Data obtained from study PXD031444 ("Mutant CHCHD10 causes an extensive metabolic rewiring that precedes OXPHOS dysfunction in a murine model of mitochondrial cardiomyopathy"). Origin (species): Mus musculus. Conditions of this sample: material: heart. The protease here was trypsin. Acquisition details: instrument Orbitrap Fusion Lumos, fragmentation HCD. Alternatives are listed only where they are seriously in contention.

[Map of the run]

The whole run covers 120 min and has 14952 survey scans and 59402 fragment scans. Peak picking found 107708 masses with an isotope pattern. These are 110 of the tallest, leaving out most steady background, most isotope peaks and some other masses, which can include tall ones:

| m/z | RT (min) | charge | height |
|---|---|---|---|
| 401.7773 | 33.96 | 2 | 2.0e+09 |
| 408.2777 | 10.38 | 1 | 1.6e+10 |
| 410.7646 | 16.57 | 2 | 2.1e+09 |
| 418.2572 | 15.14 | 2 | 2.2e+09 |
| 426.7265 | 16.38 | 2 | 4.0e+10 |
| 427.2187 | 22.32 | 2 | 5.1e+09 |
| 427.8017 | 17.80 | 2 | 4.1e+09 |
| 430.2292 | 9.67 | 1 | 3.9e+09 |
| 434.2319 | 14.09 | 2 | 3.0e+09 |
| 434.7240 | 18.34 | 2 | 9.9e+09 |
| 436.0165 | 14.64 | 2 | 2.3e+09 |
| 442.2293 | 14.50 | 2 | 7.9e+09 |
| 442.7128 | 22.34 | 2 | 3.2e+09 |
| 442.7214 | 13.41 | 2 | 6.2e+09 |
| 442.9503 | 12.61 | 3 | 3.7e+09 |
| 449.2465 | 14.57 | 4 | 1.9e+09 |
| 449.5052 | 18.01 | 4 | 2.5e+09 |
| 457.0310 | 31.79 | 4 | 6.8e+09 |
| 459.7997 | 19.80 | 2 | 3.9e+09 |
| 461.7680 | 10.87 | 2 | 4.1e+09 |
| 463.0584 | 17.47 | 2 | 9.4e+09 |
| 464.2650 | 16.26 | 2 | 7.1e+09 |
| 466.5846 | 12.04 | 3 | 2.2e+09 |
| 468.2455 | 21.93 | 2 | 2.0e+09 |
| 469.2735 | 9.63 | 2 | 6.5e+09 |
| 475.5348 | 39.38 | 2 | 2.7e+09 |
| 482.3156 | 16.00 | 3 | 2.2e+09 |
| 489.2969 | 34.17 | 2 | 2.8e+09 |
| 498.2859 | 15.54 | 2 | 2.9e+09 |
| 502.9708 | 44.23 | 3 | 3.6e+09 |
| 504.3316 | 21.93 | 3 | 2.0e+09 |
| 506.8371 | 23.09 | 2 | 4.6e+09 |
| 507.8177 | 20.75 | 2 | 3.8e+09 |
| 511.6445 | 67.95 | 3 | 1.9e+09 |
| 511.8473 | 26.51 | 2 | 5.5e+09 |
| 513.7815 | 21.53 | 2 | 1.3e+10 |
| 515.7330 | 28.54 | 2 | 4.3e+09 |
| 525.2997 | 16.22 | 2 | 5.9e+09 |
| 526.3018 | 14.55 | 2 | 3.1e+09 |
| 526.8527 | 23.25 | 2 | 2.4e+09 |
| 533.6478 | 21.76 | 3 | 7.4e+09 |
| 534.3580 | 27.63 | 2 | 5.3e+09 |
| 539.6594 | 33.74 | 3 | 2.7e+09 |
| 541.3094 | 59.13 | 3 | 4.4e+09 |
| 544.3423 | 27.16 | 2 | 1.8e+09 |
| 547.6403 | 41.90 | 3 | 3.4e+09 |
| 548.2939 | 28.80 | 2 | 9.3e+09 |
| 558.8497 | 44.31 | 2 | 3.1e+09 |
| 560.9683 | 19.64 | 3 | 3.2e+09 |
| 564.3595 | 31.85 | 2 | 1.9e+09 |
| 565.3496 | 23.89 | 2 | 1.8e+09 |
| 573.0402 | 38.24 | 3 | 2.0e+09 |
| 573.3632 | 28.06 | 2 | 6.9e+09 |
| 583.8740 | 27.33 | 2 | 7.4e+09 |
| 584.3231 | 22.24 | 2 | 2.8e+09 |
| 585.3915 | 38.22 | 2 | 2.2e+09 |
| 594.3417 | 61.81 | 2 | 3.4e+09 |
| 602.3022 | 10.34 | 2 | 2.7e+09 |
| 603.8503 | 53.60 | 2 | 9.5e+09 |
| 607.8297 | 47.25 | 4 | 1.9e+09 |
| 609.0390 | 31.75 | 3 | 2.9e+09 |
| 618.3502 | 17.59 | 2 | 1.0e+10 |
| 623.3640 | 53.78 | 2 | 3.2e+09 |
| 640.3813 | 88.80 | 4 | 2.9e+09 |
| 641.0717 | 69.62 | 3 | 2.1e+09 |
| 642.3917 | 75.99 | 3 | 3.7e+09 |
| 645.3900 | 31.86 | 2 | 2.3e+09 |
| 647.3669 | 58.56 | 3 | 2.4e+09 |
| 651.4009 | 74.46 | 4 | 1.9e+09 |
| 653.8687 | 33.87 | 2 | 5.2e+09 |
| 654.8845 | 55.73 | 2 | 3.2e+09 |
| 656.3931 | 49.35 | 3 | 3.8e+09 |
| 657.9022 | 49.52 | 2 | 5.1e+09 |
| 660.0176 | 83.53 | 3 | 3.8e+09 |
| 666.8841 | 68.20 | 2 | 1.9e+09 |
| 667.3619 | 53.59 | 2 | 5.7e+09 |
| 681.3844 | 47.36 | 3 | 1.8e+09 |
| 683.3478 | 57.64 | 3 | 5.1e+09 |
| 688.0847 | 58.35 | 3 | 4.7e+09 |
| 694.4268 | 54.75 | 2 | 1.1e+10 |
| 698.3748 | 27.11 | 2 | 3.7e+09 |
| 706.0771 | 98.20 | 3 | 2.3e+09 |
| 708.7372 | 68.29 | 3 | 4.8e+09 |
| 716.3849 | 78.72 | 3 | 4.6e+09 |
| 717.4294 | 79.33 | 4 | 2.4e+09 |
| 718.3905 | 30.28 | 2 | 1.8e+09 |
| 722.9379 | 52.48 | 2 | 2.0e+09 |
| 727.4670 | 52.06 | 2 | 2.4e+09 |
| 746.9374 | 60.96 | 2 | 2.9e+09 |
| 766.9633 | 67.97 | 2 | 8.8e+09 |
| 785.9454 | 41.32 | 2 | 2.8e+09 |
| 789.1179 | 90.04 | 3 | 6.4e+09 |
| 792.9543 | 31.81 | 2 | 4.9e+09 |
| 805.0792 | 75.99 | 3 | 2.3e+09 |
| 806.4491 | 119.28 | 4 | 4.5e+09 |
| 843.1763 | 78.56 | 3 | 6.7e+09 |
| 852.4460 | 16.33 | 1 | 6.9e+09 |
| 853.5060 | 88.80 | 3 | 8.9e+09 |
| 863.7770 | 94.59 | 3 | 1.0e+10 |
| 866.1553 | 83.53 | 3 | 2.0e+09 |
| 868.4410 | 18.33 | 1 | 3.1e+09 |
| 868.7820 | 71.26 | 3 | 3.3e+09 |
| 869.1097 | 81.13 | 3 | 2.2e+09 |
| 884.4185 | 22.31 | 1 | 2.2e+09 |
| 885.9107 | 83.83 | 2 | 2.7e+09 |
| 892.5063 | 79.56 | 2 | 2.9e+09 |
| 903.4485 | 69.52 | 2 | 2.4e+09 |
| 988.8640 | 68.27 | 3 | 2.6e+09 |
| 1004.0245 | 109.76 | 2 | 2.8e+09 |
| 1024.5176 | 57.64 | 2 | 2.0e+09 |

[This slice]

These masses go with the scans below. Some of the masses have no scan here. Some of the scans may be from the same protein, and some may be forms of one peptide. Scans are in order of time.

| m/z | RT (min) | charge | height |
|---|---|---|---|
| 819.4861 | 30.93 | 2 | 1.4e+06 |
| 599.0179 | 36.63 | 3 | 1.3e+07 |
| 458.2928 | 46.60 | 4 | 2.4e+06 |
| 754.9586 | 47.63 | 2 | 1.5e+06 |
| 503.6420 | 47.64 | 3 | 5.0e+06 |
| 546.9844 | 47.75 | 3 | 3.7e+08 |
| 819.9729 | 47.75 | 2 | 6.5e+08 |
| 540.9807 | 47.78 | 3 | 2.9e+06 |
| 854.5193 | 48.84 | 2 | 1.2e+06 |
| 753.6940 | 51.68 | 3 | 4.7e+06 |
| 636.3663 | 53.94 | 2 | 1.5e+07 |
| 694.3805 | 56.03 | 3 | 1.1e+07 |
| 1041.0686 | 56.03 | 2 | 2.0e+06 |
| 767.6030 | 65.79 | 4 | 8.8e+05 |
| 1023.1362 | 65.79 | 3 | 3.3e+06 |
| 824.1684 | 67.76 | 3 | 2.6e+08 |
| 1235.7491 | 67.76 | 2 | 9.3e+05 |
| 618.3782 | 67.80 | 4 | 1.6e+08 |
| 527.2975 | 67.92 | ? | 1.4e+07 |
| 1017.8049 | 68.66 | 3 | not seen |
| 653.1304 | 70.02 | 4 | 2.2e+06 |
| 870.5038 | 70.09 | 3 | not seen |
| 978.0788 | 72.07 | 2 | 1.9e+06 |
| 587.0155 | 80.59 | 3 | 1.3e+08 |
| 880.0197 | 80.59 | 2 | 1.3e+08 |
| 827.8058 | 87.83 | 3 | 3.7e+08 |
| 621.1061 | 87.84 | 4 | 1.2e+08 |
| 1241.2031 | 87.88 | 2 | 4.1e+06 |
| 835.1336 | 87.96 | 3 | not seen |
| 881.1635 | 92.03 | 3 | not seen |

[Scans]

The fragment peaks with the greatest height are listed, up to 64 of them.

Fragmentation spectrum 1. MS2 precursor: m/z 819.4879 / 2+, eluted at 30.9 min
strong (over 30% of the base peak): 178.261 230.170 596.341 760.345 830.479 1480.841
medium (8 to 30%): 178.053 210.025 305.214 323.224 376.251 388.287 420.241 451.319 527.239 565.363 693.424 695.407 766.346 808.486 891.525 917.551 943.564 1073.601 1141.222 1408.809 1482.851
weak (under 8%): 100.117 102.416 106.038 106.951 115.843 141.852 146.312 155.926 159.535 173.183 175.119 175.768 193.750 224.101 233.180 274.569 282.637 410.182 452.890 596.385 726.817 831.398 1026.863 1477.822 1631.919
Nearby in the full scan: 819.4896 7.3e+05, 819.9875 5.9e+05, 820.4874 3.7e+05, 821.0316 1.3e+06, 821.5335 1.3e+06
Fragment ions:
mz,ion
305.21,whole tag
376.25,b1
451.32,y1
565.36,y2
596.34,b3
693.42,y3
695.41,b4
808.49,b5
830.48,y4
943.56,y5
1073.60,b7
Candidates:
1. [TMTpro]-AGYVLHQNK[TMTpro] (99%)

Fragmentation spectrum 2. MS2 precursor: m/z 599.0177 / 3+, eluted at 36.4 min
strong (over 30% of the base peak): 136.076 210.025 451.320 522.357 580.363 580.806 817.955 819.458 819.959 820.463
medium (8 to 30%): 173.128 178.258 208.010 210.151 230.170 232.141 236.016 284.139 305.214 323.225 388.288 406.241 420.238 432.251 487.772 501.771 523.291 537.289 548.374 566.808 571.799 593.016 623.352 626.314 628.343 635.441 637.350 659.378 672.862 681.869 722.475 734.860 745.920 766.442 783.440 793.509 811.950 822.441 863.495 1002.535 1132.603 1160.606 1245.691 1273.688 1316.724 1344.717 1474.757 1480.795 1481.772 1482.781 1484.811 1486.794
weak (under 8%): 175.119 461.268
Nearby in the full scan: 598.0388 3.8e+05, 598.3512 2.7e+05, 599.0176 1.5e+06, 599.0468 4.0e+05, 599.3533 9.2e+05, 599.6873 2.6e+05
Fragment ions:
mz,ion
136.08,immonium Y
305.21,whole tag
420.24,b4^2
451.32,y1
501.77,b5^2
522.36,y2
537.29,b6^2
571.80,b7-H2O^2
580.81,b7^2
593.02,precursor-H2O^3
628.34,b8-H2O^2
635.44,y3
637.35,b8^2
659.38,b3-NH3
672.86,b9^2
722.48,y4
793.51,y5
822.44,b4-NH3
1002.54,b5
1132.60,a7
1160.61,b7
1245.69,a8
1273.69,b8
1316.72,y9-H2O
1344.72,b9
Candidates:
1. [TMTpro]-RNTYYASIAK[TMTpro] (99%)

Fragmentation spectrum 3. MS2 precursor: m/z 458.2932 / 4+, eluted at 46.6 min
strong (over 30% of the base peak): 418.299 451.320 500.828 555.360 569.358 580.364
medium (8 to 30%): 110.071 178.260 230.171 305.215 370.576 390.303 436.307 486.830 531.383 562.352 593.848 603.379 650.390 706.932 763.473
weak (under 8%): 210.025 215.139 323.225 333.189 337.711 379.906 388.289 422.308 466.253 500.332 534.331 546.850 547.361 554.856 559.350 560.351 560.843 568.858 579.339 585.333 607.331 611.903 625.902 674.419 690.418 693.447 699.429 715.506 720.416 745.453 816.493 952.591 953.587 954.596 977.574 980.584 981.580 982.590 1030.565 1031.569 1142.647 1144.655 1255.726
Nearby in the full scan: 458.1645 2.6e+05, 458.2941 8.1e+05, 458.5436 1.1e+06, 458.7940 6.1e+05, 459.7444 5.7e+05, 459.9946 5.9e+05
Fragment ions:
mz,ion
110.07,immonium H
305.22,whole tag
379.91,b7^3
390.30,a1
418.30,b1
436.31,b5^2
451.32,y1
500.83,b6^2
531.38,b2
560.35,b7-H2O^2
560.84,b7-NH3^2
562.35,y2-H2O
569.36,b7^2
580.36,y2
585.33,y7-NH3^2
593.85,y7^2
625.90,b8^2
650.39,y8^2
690.42,b9^2
693.45,y3
706.93,y9^2
715.51,b4
Candidates:
1. [TMTpro]-LIIAREHIEK[TMTpro] (99%)

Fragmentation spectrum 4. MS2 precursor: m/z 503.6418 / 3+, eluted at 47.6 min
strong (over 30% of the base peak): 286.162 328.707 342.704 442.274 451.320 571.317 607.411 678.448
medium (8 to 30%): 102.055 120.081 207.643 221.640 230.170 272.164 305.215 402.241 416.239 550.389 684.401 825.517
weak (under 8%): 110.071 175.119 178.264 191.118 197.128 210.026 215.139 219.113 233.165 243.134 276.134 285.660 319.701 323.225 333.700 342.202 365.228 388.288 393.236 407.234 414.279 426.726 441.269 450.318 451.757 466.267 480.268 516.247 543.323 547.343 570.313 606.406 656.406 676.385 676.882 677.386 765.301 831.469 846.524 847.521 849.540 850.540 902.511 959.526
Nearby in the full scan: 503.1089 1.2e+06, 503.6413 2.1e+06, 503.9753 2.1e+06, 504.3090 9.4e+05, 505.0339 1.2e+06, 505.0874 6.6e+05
Fragment ions:
mz,ion
102.06,immonium E
110.07,immonium H
120.08,immonium F
191.12,int(FA-CO)
215.14,int(EL-CO)
219.11,int(FA)
221.64,b1^2
243.13,int(EL)
276.13,int(FAG)
286.16,b2^2
305.22,whole tag
333.70,b3-H2O^2
342.70,b3^2
407.23,b4-H2O^2
414.28,a1
416.24,b4^2
442.27,b1
451.32,y1
451.76,b5^2
480.27,b6^2
543.32,a2
550.39,y2
571.32,b2
607.41,y3
656.41,a3
678.45,y4
684.40,b3
825.52,y5
831.47,b4
902.51,b5
959.53,b6
Candidates:
1. [TMTpro]-HELFAGVK[TMTpro] (99%)

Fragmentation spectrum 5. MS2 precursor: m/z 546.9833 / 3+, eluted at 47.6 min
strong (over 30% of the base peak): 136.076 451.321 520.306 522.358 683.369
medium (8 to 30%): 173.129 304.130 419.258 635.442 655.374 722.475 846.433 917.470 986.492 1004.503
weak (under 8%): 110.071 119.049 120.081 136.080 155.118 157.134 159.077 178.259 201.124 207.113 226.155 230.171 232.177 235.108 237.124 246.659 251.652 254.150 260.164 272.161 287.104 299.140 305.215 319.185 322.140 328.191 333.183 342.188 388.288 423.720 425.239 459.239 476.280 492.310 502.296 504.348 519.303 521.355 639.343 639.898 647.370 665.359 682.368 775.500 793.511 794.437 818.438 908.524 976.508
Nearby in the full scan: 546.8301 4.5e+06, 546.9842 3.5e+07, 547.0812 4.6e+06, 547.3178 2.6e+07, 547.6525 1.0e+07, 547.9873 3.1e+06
Against scan 2, this peptide measures about 156.10 Da lighter. Shared peaks include that scan's y1, y2, y3, y4 and y5. Shifted by that mass: that scan's b5 to 846.43 (b4 here), b7 to 1004.50 (b6 here).
Fragment ions:
mz,ion
136.08,immonium Y
159.08,int(AS)
173.13,int(SI-CO)
201.12,int(SI)
207.11,int(YA-CO)
235.11,int(YA)
254.15,int(ASI-H2O)
272.16,int(ASI)
304.13,int(YAS-H2O)
305.22,whole tag
322.14,int(YAS)
419.26,b1
451.32,y1
492.31,a2
502.30,b2-H2O
504.35,y2-H2O
520.31,b2
522.36,y2
635.44,y3
655.37,a3
665.36,b3-H2O
683.37,b3
722.48,y4
775.50,y5-H2O
793.51,y5
818.44,a4
846.43,b4
917.47,b5
976.51,a6
986.49,b6-H2O
1004.50,b6
Candidates:
1. [TMTpro]-NTYYASIAK[TMTpro] (99%)

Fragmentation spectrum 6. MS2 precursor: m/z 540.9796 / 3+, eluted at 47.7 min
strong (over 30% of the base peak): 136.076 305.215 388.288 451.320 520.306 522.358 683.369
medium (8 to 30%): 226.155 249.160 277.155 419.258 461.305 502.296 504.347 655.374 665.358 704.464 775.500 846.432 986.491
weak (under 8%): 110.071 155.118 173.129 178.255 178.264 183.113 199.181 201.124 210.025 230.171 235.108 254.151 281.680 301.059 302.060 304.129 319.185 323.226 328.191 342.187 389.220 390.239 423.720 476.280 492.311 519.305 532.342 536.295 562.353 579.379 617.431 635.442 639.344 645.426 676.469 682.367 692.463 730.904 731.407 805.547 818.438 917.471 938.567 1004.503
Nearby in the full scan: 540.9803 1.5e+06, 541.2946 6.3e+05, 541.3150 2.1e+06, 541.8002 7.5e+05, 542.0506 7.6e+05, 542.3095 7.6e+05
Compared with scan 5, the neutral mass is about 18.01 Da lighter. Shared peaks include that scan's b1, b2, b3, b4, b5, y1, y2 and y3. Moved by the same mass: that scan's b6 to 986.49, y4 to 704.46, y5 to 775.50.
Fragment ions:
mz,ion
136.08,immonium Y
155.12,int(S[Dehydrated]I-CO)
183.11,int(S[Dehydrated]I)
235.11,int(YA)
254.15,int(AS[Dehydrated]I)
304.13,int(YAS[Dehydrated])
305.22,whole tag
419.26,b1
451.32,y1
492.31,a2
502.30,b2-H2O
504.35,y2-H2O
520.31,b2
522.36,y2
617.43,y3-H2O
635.44,y3
655.37,a3
665.36,b3-H2O
683.37,b3
704.46,y4
775.50,y5
818.44,a4
846.43,b4
917.47,b5
938.57,y6
986.49,b6
Candidates:
1. [TMTpro]-NTYYAS[Dehydrated]IAK[TMTpro] (85%)

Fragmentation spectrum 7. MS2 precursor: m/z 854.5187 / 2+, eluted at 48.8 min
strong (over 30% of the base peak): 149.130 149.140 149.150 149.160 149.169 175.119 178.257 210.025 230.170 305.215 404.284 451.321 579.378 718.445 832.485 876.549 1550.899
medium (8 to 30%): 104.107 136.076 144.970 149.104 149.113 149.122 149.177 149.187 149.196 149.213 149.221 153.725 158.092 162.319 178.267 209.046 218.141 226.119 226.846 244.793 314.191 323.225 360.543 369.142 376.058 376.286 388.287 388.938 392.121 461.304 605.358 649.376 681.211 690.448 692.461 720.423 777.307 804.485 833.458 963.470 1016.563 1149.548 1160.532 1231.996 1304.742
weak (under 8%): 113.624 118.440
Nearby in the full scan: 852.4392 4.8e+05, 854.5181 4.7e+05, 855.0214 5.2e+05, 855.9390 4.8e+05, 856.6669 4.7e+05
Fragment ions:
mz,ion
305.22,whole tag
376.29,a1
404.28,b1
451.32,y1
461.30,b2
579.38,y2
605.36,b4
690.45,a5
692.46,y3
718.45,b5
804.49,a6
832.49,b6
876.55,y5
1016.56,b8
1304.74,y10
Candidates:
1. [TMTpro]-VGSGLNPSIQK[TMTpro] (99%)

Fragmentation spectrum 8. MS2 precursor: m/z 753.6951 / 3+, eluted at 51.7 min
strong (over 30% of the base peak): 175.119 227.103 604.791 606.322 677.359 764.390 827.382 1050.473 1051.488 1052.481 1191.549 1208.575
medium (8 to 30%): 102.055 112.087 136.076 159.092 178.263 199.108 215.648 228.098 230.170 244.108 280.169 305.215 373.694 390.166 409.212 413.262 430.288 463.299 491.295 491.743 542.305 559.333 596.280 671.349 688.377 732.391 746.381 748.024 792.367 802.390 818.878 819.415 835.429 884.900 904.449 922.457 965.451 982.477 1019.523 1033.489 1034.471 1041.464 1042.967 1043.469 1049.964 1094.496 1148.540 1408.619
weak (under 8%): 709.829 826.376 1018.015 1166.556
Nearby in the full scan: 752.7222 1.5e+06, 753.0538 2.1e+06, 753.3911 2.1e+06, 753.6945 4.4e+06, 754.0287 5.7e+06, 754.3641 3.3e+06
Fragment ions:
mz,ion
102.06,immonium E
112.09,immonium R-NH3
136.08,immonium Y
159.09,immonium W
175.12,y1
199.11,int(EP-CO)
215.65,y3^2
227.10,int(EP)
280.17,y4^2
305.22,whole tag
390.17,int(PEY)
413.26,y3-NH3
430.29,y3
463.30,a1
491.30,b1
491.74,y7^2
542.31,y4-NH3
559.33,y4
596.28,y9-NH3^2
604.79,y9^2
606.32,b2
671.35,y5-NH3
677.36,b3
688.38,y5
746.38,b4-H2O
748.02,precursor-NH3^3
764.39,b4
802.39,y6-NH3
819.42,y6
827.38,y14^2
835.43,b5
884.90,y15^2
904.45,b6-H2O
922.46,b6
965.45,y7-NH3
982.48,y7
1033.49,b7-H2O
1034.47,b15-NH3^2
1094.50,y8-NH3
1191.55,y9-NH3
1208.58,y9
Candidates:
1. [TMTpro]-WDASASEPEYMEEVRR (99%)

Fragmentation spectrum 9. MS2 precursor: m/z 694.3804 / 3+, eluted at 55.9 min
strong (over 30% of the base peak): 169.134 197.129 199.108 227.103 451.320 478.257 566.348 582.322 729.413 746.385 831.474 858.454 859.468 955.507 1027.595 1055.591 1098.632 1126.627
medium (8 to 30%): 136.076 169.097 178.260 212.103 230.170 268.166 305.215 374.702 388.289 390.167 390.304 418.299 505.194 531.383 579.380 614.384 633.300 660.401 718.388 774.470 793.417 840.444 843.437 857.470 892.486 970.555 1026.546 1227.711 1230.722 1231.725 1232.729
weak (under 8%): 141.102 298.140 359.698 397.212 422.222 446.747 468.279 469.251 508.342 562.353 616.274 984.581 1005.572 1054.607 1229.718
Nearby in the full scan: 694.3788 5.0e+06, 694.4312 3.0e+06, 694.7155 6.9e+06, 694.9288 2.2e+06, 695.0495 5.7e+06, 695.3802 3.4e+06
Fragment ions:
mz,ion
136.08,immonium Y
141.10,int(AP-CO)
169.10,int(AP)
169.13,int(PV-CO)
197.13,int(PV)
199.11,int(PE-CO)
227.10,int(PE)
268.17,int(PVA)
298.14,int(APE)
305.22,whole tag
390.17,int(PEY)
397.21,int(VAPE)
451.32,y1
469.25,y5-H2O^2
478.26,y5^2
505.19,int(PEYD)
566.35,y2
616.27,b5-NH3
633.30,b5
718.39,a6
729.41,y3
746.39,b6
831.47,a7
840.44,y4-H2O
858.45,y4
859.47,b7
955.51,y5
1026.55,y6
1027.60,a9
1055.59,b9
1098.63,a10
1126.63,b10
Candidates:
1. FAREEIIPVAPEYDK[TMTpro] (99%)

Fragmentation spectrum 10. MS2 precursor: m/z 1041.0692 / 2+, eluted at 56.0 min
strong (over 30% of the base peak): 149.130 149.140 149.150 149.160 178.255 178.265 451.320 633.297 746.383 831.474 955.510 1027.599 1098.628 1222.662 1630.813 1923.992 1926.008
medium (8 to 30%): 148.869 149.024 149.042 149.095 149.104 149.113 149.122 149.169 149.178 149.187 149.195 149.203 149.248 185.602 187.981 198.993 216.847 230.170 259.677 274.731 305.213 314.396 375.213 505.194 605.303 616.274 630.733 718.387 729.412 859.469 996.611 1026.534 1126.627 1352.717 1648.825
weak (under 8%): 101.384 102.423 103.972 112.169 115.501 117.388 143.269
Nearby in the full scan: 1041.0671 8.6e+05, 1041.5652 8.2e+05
The same neutral mass as scan 9, in a different charge state and at about the same time. Shared peaks include scan 9's b5, b6, b7, b10, y1, y3, y5 and y6.
Fragment ions:
mz,ion
305.21,whole tag
375.21,b3
451.32,y1
505.19,int(PEYD)
605.30,a5
616.27,b5-NH3
633.30,b5
718.39,a6
729.41,y3
746.38,b6
831.47,a7
859.47,b7
955.51,y5
1026.53,y6
1098.63,a10
1126.63,b10
1222.66,y8
1352.72,b12
1630.81,b14
Candidates:
1. FAREEIIPVAPEYDK[TMTpro] (99%)

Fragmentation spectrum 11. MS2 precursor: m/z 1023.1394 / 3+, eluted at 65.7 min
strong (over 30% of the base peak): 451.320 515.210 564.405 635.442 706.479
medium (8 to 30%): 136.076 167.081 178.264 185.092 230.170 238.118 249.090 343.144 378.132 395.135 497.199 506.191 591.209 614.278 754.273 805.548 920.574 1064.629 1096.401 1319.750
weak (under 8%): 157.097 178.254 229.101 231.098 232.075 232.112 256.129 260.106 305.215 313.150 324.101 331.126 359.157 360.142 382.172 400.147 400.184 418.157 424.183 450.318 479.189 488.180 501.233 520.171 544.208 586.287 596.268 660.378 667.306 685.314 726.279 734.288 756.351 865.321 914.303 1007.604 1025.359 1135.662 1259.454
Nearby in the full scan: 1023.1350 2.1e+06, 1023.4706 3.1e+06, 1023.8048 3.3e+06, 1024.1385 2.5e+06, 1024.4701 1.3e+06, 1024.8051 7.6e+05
Fragment ions:
mz,ion
136.08,immonium Y
185.09,b2-CH4SO
229.10,int(PM)
231.10,int(TE)
232.08,int(C[Carbamidomethyl]A)
232.11,int(C[Carbamidomethyl]V-CO)
238.12,int(PSA-H2O)
249.09,b2
256.13,int(PSA)
260.11,int(C[Carbamidomethyl]V)
305.22,whole tag
313.15,int(PSAG)
324.10,int(YC[Carbamidomethyl])
331.13,int(AGSD)
359.16,int(TEQ)
360.14,int(PMM)
378.13,b3
400.18,int(PSAGS)
451.32,y1
488.18,b4-H2O
506.19,b4
515.21,int(PSAGSD)
520.17,int(PMMC[Carbamidomethyl])
564.41,y2
591.21,int(PMMC[Carbamidomethyl]A)
635.44,y3
660.38,y11^2
706.48,y4
734.29,b6
754.27,int(PMMC[Carbamidomethyl]AY)
805.55,y5
865.32,b7
920.57,y6
1007.60,y7
1025.36,b8
1064.63,y8
1096.40,b9
1135.66,y9
1259.45,b10
1319.75,y11
Candidates:
1. M[Oxidation]TEQPMMC[Carbamidomethyl]AYC[Carbamidomethyl]VTEPSAGSDVAAIK[TMTpro] (99%)

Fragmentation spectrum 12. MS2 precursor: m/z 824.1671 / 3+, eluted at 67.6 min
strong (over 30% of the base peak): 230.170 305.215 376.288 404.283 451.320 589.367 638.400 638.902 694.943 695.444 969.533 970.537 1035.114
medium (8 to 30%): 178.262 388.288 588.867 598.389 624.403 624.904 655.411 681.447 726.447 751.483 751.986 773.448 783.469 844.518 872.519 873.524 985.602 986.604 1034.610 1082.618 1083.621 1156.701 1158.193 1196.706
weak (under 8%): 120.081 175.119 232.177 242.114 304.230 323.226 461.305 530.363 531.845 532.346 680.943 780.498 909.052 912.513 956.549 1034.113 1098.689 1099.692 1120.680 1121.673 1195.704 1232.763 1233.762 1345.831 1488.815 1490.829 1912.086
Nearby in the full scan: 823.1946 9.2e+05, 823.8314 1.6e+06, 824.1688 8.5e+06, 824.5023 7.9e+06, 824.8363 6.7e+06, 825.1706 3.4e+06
Fragment ions:
mz,ion
120.08,immonium F
305.22,whole tag
376.29,a1
404.28,b1
451.32,y1
530.36,int(PK[TMTpro])
531.85,b4^2
532.35,b4^2 M+1
588.87,b5^2
589.37,b5^2 M+1
598.39,y2
638.40,b6^2
638.90,b6^2 M+1
655.41,y3
694.94,b7^2
695.44,b7^2 M+1
726.45,y4
751.48,b8^2
751.99,b8^2 M+1
773.45,int(PK[TMTpro]EN)
783.47,y5
844.52,b10^2
872.52,int(PK[TMTpro]ENV)
912.51,y6
969.53,y7
970.54,y7 M+1
985.60,int(PK[TMTpro]ENVL)
986.60,int(PK[TMTpro]ENVL) M+1
1034.11,y14^2
1082.62,y8
1195.70,y9
1196.71,y9 M+1
Candidates:
1. [TMTpro]-VPK[TMTpro]ENVLIGEGAGFK[TMTpro] (99%)

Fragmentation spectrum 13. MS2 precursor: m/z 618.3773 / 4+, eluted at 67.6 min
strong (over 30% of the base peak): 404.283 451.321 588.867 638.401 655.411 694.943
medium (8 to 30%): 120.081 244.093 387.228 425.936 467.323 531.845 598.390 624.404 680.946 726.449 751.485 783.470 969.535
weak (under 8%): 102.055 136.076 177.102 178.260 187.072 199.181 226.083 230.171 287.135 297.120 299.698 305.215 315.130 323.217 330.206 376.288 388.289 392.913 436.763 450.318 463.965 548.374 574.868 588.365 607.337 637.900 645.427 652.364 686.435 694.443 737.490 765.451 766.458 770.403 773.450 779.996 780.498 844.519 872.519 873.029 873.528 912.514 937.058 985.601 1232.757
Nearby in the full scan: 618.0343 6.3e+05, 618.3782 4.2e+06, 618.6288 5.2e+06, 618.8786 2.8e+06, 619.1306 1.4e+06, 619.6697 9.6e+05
Same neutral mass as scan 12, in a different charge state and at about the same time. Recurring here: that scan's b10^2, y1, y2, y3, y4, y5, y6 and y7.
Fragment ions:
mz,ion
102.06,immonium E
120.08,immonium F
187.07,int(GE)
226.08,int(EN-H2O)
244.09,int(EN)
299.70,y2^2
305.22,whole tag
315.13,int(GEGA)
376.29,a1
404.28,b1
451.32,y1
467.32,b3^2
531.85,b4^2
588.87,b5^2
598.39,y2
638.40,b6^2
655.41,y3
686.44,b7-NH3^2
694.94,b7^2
726.45,y4
751.49,b8^2
773.45,int(PK[TMTpro]EN)
780.00,b9^2
780.50,b9^2 M+1
783.47,y5
844.52,b10^2
872.52,int(PK[TMTpro]ENV)
873.03,b11^2
873.53,b11^2 M+1
912.51,y6
937.06,b13^2
969.54,y7
985.60,int(PK[TMTpro]ENVL)
Candidates:
1. [TMTpro]-VPK[TMTpro]ENVLIGEGAGFK[TMTpro] (99%)

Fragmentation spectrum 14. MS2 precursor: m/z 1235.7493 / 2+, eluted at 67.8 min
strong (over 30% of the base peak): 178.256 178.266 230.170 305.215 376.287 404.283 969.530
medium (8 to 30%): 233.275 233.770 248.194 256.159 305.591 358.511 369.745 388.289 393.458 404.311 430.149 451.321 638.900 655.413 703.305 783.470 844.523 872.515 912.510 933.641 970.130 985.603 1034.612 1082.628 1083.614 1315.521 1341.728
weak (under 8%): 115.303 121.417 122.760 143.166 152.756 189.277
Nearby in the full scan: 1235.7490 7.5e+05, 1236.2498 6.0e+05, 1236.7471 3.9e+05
Same neutral mass as scan 13, at another charge and at about the same time. The peaks in common include that scan's b1, b10^2, y1, y3, y5, y6 and y7.
Fragment ions:
mz,ion
305.22,whole tag
376.29,a1
404.28,b1
451.32,y1
655.41,y3
783.47,y5
844.52,b10^2
872.52,int(PK[TMTpro]ENV)
912.51,y6
933.64,b3
969.53,y7
985.60,int(PK[TMTpro]ENVL)
1082.63,y8
Candidates:
1. [TMTpro]-VPK[TMTpro]ENVLIGEGAGFK[TMTpro] (99%)

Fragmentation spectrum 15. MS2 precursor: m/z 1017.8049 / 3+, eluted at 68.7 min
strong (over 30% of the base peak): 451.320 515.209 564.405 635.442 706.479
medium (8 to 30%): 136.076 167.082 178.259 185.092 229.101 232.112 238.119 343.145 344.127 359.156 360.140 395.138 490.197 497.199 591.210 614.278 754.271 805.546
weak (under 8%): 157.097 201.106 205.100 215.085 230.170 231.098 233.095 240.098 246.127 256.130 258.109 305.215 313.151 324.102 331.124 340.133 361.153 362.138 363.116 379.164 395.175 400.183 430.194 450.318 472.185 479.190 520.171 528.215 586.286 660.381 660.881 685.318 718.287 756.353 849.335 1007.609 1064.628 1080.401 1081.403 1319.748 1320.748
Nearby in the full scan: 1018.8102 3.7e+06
Against scan 11, this peptide measures about 16.00 Da lighter. The peaks in common include that scan's y2, y3, y4, y5, y7, y8, y11 and y11^2. Shifted by that mass: that scan's b3 to 362.14, b4 to 490.20, b6 to 718.29, b7 to 849.34, b9 to 1080.40.
Fragment ions:
mz,ion
136.08,immonium Y
157.10,int(PS-CO)
167.08,int(PS-H2O)
185.09,int(PS)
201.11,int(PM-CO)
205.10,a2
215.09,b2-H2O
229.10,int(PM)
231.10,int(TE)
233.10,b2
238.12,int(PSA-H2O)
240.10,int(EQ-H2O)
256.13,int(PSA)
258.11,int(EQ)
305.22,whole tag
313.15,int(PSAG)
324.10,int(YC[Carbamidomethyl])
331.12,int(AGSD)
343.15,int(C[Carbamidomethyl]VT-H2O)
344.13,b3-H2O
359.16,int(TEQ)
360.14,int(PMM)
361.15,int(C[Carbamidomethyl]VT)
362.14,b3
363.12,int(MC[Carbamidomethyl]A)
395.14,int(C[Carbamidomethyl]AY)
400.18,int(PSAGS)
451.32,y1
472.19,b4-H2O
490.20,b4
515.21,int(PSAGSD)
520.17,int(PMMC[Carbamidomethyl])
564.41,y2
591.21,int(PMMC[Carbamidomethyl]A)
635.44,y3
660.38,y11^2
660.88,y11^2 M+1
706.48,y4
718.29,b6
754.27,int(PMMC[Carbamidomethyl]AY)
805.55,y5
849.34,b7
1007.61,y7
1064.63,y8
1080.40,b9
1081.40,b9 M+1
1319.75,y11
1320.75,y11 M+1
Candidates:
1. MTEQPMMC[Carbamidomethyl]AYC[Carbamidomethyl]VTEPSAGSDVAAIK[TMTpro] (99%)

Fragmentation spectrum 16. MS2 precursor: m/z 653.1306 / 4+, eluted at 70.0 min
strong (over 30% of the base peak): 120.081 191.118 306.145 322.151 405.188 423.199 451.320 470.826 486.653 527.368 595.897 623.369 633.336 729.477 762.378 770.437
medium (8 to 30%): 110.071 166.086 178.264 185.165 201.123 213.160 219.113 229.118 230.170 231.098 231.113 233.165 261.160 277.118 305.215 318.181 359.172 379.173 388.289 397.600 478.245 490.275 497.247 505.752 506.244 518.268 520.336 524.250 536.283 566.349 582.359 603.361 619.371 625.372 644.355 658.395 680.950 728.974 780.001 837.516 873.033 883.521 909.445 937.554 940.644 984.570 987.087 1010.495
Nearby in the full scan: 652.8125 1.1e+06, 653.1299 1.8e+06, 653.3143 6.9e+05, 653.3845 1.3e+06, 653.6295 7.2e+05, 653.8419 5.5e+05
Fragment ions:
mz,ion
110.07,immonium H
120.08,immonium F
185.17,int(IV-CO)
191.12,a2
201.12,int(VE-CO)
213.16,int(IV)
219.11,b2
229.12,int(VE)
233.17,int(FI-CO)
261.16,int(FI)
305.22,whole tag
306.15,int(FTG)
318.18,int(GFI)
359.17,b4-H2O
397.60,y5^3
451.32,y1
470.83,y3^2
486.65,y8^3
506.24,b5-H2O
520.34,y9^3
524.25,b5
527.37,y4^2
582.36,y11^3
595.90,y5^2
625.37,y12^3
658.40,y13^3
680.95,y7^2
729.48,y8^2
780.00,y9^2
837.52,y10^2
873.03,y11^2
937.55,y12^2
940.64,y3
987.09,y13^2
Candidates:
1. AFTGFIVEADTPGIHIGK[TMTpro]K[TMTpro] (99%)

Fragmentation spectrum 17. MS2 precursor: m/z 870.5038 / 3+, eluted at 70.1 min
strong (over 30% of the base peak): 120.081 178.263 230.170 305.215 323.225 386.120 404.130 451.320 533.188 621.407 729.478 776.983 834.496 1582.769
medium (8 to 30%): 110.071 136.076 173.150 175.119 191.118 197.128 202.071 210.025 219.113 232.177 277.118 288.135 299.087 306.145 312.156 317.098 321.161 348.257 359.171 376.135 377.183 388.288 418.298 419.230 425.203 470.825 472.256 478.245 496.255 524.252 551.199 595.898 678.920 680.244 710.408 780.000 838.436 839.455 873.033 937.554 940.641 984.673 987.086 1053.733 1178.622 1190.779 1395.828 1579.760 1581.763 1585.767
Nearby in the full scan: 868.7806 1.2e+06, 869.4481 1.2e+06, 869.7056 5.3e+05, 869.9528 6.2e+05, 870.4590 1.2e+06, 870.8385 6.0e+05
The same neutral mass as scan 16, in a different charge state and at about the same time. Recurring here: that scan's y3, y3^2, y5^2, y8^2, y9^2, y11^2, y12^2 and y13^2.
Fragment ions:
mz,ion
110.07,immonium H
120.08,immonium F
191.12,a2
219.11,b2
288.14,int(FTG-H2O)
305.22,whole tag
306.15,int(FTG)
359.17,b4-H2O
377.18,b4
419.23,int(TGFI)
451.32,y1
470.83,y3^2
496.26,a5
524.25,b5
595.90,y5^2
729.48,y8^2
780.00,y9^2
873.03,y11^2
937.55,y12^2
940.64,y3
987.09,y13^2
1053.73,y4
1190.78,y5
Candidates:
1. AFTGFIVEADTPGIHIGK[TMTpro]K[TMTpro] (99%)

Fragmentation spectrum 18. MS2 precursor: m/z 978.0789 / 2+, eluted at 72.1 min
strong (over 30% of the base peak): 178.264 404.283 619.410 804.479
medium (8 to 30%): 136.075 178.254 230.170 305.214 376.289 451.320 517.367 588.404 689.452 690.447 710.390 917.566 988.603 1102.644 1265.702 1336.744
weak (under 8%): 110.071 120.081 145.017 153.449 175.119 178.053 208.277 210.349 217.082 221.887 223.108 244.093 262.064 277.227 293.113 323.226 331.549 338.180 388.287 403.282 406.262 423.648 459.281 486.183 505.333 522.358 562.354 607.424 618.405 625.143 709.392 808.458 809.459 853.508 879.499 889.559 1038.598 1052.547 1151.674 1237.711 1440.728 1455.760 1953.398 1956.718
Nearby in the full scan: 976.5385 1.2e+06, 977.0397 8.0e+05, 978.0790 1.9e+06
Fragment ions:
mz,ion
136.08,immonium Y
217.08,int(TD)
305.21,whole tag
376.29,a1
404.28,b1
451.32,y1
505.33,y2-NH3
517.37,b2
522.36,y2
588.40,b3
619.41,y3
689.45,b4
690.45,y4
804.48,b5
853.51,y5
917.57,b6
988.60,b7
1038.60,y7
1102.64,b8
1151.67,y8
1237.71,a9
1265.70,b9
1336.74,b10
Candidates:
1. [TMTpro]-VIATDLANYAPAK[TMTpro] (99%)

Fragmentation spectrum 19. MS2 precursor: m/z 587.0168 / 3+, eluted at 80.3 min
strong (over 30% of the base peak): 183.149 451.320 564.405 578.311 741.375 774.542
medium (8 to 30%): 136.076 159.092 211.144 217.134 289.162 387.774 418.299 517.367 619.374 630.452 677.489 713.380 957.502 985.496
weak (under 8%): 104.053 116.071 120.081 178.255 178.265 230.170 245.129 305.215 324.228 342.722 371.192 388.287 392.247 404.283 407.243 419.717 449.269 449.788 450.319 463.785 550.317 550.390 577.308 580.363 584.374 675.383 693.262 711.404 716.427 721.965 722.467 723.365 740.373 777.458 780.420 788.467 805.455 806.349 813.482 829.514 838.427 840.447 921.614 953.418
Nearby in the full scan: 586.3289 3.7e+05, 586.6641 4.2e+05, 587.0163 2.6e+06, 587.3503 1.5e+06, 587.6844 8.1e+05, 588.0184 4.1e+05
Fragment ions:
mz,ion
120.08,immonium F
136.08,immonium Y
183.15,int(PL-CO)
211.14,int(PL)
217.13,int(PF-CO)
245.13,int(PF)
305.22,whole tag
324.23,int(PLI)
387.77,y4^2
392.25,b1
449.27,b2
451.32,y1
550.32,a3
564.41,y2
578.31,b3
677.49,y3
713.38,a4
723.37,b4-H2O
741.38,b4
774.54,y4
838.43,b5
921.61,y5
957.50,a6
985.50,b6
Candidates:
1. [TMTpro]-SGEYPFPLIK[TMTpro] (99%)

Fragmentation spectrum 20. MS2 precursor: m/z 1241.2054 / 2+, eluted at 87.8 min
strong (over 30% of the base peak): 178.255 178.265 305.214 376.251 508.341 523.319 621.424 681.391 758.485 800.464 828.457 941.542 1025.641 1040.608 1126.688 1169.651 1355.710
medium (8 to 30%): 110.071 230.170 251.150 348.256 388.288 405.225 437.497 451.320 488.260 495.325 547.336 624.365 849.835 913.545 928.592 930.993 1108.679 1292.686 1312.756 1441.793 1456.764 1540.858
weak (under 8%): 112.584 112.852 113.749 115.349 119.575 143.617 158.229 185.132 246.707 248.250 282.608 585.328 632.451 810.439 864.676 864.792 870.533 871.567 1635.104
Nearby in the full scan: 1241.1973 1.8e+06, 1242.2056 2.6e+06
Fragment ions:
mz,ion
110.07,immonium H
251.15,int(IH)
305.21,whole tag
348.26,a1
376.25,b1
405.23,int(PGIH)
451.32,y1
495.33,a2
508.34,y2
523.32,b2
621.42,y3
624.37,b3
681.39,b4
758.49,y4
800.46,a5
810.44,b5-H2O
828.46,b5
871.57,y5
913.55,a6
928.59,y6
930.99,b15^2
941.54,b6
1025.64,y7
1040.61,b7
1108.68,y8-H2O
1126.69,y8
1169.65,b8
1312.76,y10
1355.71,b10
1441.79,y11
1456.76,b11
1540.86,y12
Candidates:
1. [TMTpro]-AFTGFIVEADTPGIHIGK[TMTpro] (99%)

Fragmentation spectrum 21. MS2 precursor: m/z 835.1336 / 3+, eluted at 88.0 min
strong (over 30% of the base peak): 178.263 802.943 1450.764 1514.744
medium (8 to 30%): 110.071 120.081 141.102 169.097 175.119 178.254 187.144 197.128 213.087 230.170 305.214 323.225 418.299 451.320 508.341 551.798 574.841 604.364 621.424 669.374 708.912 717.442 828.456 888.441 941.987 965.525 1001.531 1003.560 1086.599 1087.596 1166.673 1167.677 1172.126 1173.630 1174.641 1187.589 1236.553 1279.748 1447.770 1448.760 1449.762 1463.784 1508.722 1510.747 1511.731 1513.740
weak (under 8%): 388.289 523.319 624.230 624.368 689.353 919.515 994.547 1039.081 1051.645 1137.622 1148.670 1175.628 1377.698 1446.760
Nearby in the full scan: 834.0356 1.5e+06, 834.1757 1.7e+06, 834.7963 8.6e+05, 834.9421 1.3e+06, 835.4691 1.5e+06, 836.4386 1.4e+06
Fragment ions:
mz,ion
110.07,immonium H
120.08,immonium F
305.21,whole tag
451.32,y1
508.34,y2
523.32,b2
621.42,y3
624.37,b3
828.46,b5
941.99,b15^2
1377.70,b10
1446.76,y11-NH3
1447.77,y11-NH3 M+1
1463.78,y11
Candidates:
1. [TMTpro]-AFTGFIVEADTPGIHIGK[TMTpro] with a sodium ion in place of a proton (+21.982 Da) (unlocalised) (40%)

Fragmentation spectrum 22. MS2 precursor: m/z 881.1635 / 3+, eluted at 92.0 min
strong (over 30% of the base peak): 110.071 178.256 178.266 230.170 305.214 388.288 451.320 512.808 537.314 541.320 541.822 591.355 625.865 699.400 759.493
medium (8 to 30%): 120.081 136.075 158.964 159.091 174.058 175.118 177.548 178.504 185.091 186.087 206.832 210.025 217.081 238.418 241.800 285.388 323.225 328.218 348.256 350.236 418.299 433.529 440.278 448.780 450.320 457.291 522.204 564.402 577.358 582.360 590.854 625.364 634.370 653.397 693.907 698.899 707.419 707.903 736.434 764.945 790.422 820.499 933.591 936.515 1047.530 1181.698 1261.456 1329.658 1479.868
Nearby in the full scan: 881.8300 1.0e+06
Fragment ions:
mz,ion
110.07,immonium H
120.08,immonium F
305.21,whole tag
418.30,b1
448.78,b5^2
451.32,y1
512.81,b6^2
541.32,b7^2
541.82,b7^2 M+1
582.36,y2
590.85,b8^2
591.36,b8^2 M+1
625.36,b9-H2O^2
625.87,b9-H2O^2 M+1
634.37,b9^2
653.40,y3
698.90,b10-H2O^2
699.40,b10-H2O^2 M+1
707.90,b10^2
736.43,y4-CH4SO
759.49,b4
936.52,y6-CH4SO
Candidates:
1. [TMTpro]-LLVEHQGVSFLLAEM[Oxidation]AMK[TMTpro] picked at isotope +1 (99%)

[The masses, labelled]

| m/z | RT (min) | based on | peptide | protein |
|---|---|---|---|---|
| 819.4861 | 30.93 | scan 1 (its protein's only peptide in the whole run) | [TMTpro]-AGYVLHQNK[TMTpro] | Masp2 (rests on one peptide) |
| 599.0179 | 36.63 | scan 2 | [TMTpro]-RNTYYASIAK[TMTpro] | Acadm |
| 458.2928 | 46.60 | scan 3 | [TMTpro]-LIIAREHIEK[TMTpro] | Acadm |
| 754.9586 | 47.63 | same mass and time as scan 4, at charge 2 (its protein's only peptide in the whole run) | [TMTpro]-HELFAGVK[TMTpro] | Fars2 (rests on one peptide) |
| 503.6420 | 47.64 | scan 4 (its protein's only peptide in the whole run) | [TMTpro]-HELFAGVK[TMTpro] | Fars2 (rests on one peptide) |
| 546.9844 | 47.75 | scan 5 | [TMTpro]-NTYYASIAK[TMTpro] | Acadm |
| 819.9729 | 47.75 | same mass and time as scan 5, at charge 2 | [TMTpro]-NTYYASIAK[TMTpro] | Acadm |
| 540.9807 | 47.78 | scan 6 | [TMTpro]-NTYYAS[Dehydrated]IAK[TMTpro] | Acadm |
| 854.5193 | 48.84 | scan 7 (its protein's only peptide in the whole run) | [TMTpro]-VGSGLNPSIQK[TMTpro] | Ppp1cc (or a close relative) (rests on one peptide) |
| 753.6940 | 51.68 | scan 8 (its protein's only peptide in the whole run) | [TMTpro]-WDASASEPEYMEEVRR | Mfn2 (rests on one peptide) |
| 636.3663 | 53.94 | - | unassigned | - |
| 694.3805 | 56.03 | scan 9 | FAREEIIPVAPEYDK[TMTpro] | Acadm |
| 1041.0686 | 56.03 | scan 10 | FAREEIIPVAPEYDK[TMTpro] | Acadm |
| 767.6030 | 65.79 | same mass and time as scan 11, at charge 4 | M[Oxidation]TEQPMMC[Carbamidomethyl]AYC[Carbamidomethyl]VTEPSAGSDVAAIK[TMTpro] | Acadm |
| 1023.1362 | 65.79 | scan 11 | M[Oxidation]TEQPMMC[Carbamidomethyl]AYC[Carbamidomethyl]VTEPSAGSDVAAIK[TMTpro] | Acadm |
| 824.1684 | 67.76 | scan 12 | [TMTpro]-VPK[TMTpro]ENVLIGEGAGFK[TMTpro] | Acadm |
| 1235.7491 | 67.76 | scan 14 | [TMTpro]-VPK[TMTpro]ENVLIGEGAGFK[TMTpro] | Acadm |
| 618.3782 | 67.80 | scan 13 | [TMTpro]-VPK[TMTpro]ENVLIGEGAGFK[TMTpro] | Acadm |
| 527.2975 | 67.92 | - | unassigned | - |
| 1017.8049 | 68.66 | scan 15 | MTEQPMMC[Carbamidomethyl]AYC[Carbamidomethyl]VTEPSAGSDVAAIK[TMTpro] | Acadm |
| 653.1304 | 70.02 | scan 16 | AFTGFIVEADTPGIHIGK[TMTpro]K[TMTpro] | Acadm |
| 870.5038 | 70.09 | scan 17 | AFTGFIVEADTPGIHIGK[TMTpro]K[TMTpro] | Acadm |
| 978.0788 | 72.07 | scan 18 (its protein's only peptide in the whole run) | [TMTpro]-VIATDLANYAPAK[TMTpro] | Scfd2 (rests on one peptide) |
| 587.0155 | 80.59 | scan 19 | [TMTpro]-SGEYPFPLIK[TMTpro] | Acadm |
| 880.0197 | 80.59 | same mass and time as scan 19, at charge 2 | [TMTpro]-SGEYPFPLIK[TMTpro] | Acadm |
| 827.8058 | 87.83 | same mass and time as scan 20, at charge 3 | [TMTpro]-AFTGFIVEADTPGIHIGK[TMTpro] | Acadm |
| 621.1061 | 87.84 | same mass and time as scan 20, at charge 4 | [TMTpro]-AFTGFIVEADTPGIHIGK[TMTpro] | Acadm |
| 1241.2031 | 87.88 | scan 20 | [TMTpro]-AFTGFIVEADTPGIHIGK[TMTpro] | Acadm |
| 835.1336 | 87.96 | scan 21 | [TMTpro]-AFTGFIVEADTPGIHIGK[TMTpro], carrying a sodium ion in place of a proton (+21.982 Da) at an undetermined site (only a guess) | Acadm, if the peptide is right |
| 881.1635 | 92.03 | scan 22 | [TMTpro]-LLVEHQGVSFLLAEM[Oxidation]AMK[TMTpro] picked at isotope +1 | Acadm |

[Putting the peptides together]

- Scans 2, 3, 5, 6, 9, 10, 11, 12, 13, 14, 15, 16, 17, 19, 20 and 22: 10 peptides of Medium-chain specific acyl-CoA dehydrogenase, mitochondrial (Acadm, P45952). These scans cover residues 55-79, 149-173, 218-236, 257-271, 312-329, 349-358 and 409-418 of its 421 residues. Scan 21 may belong here too.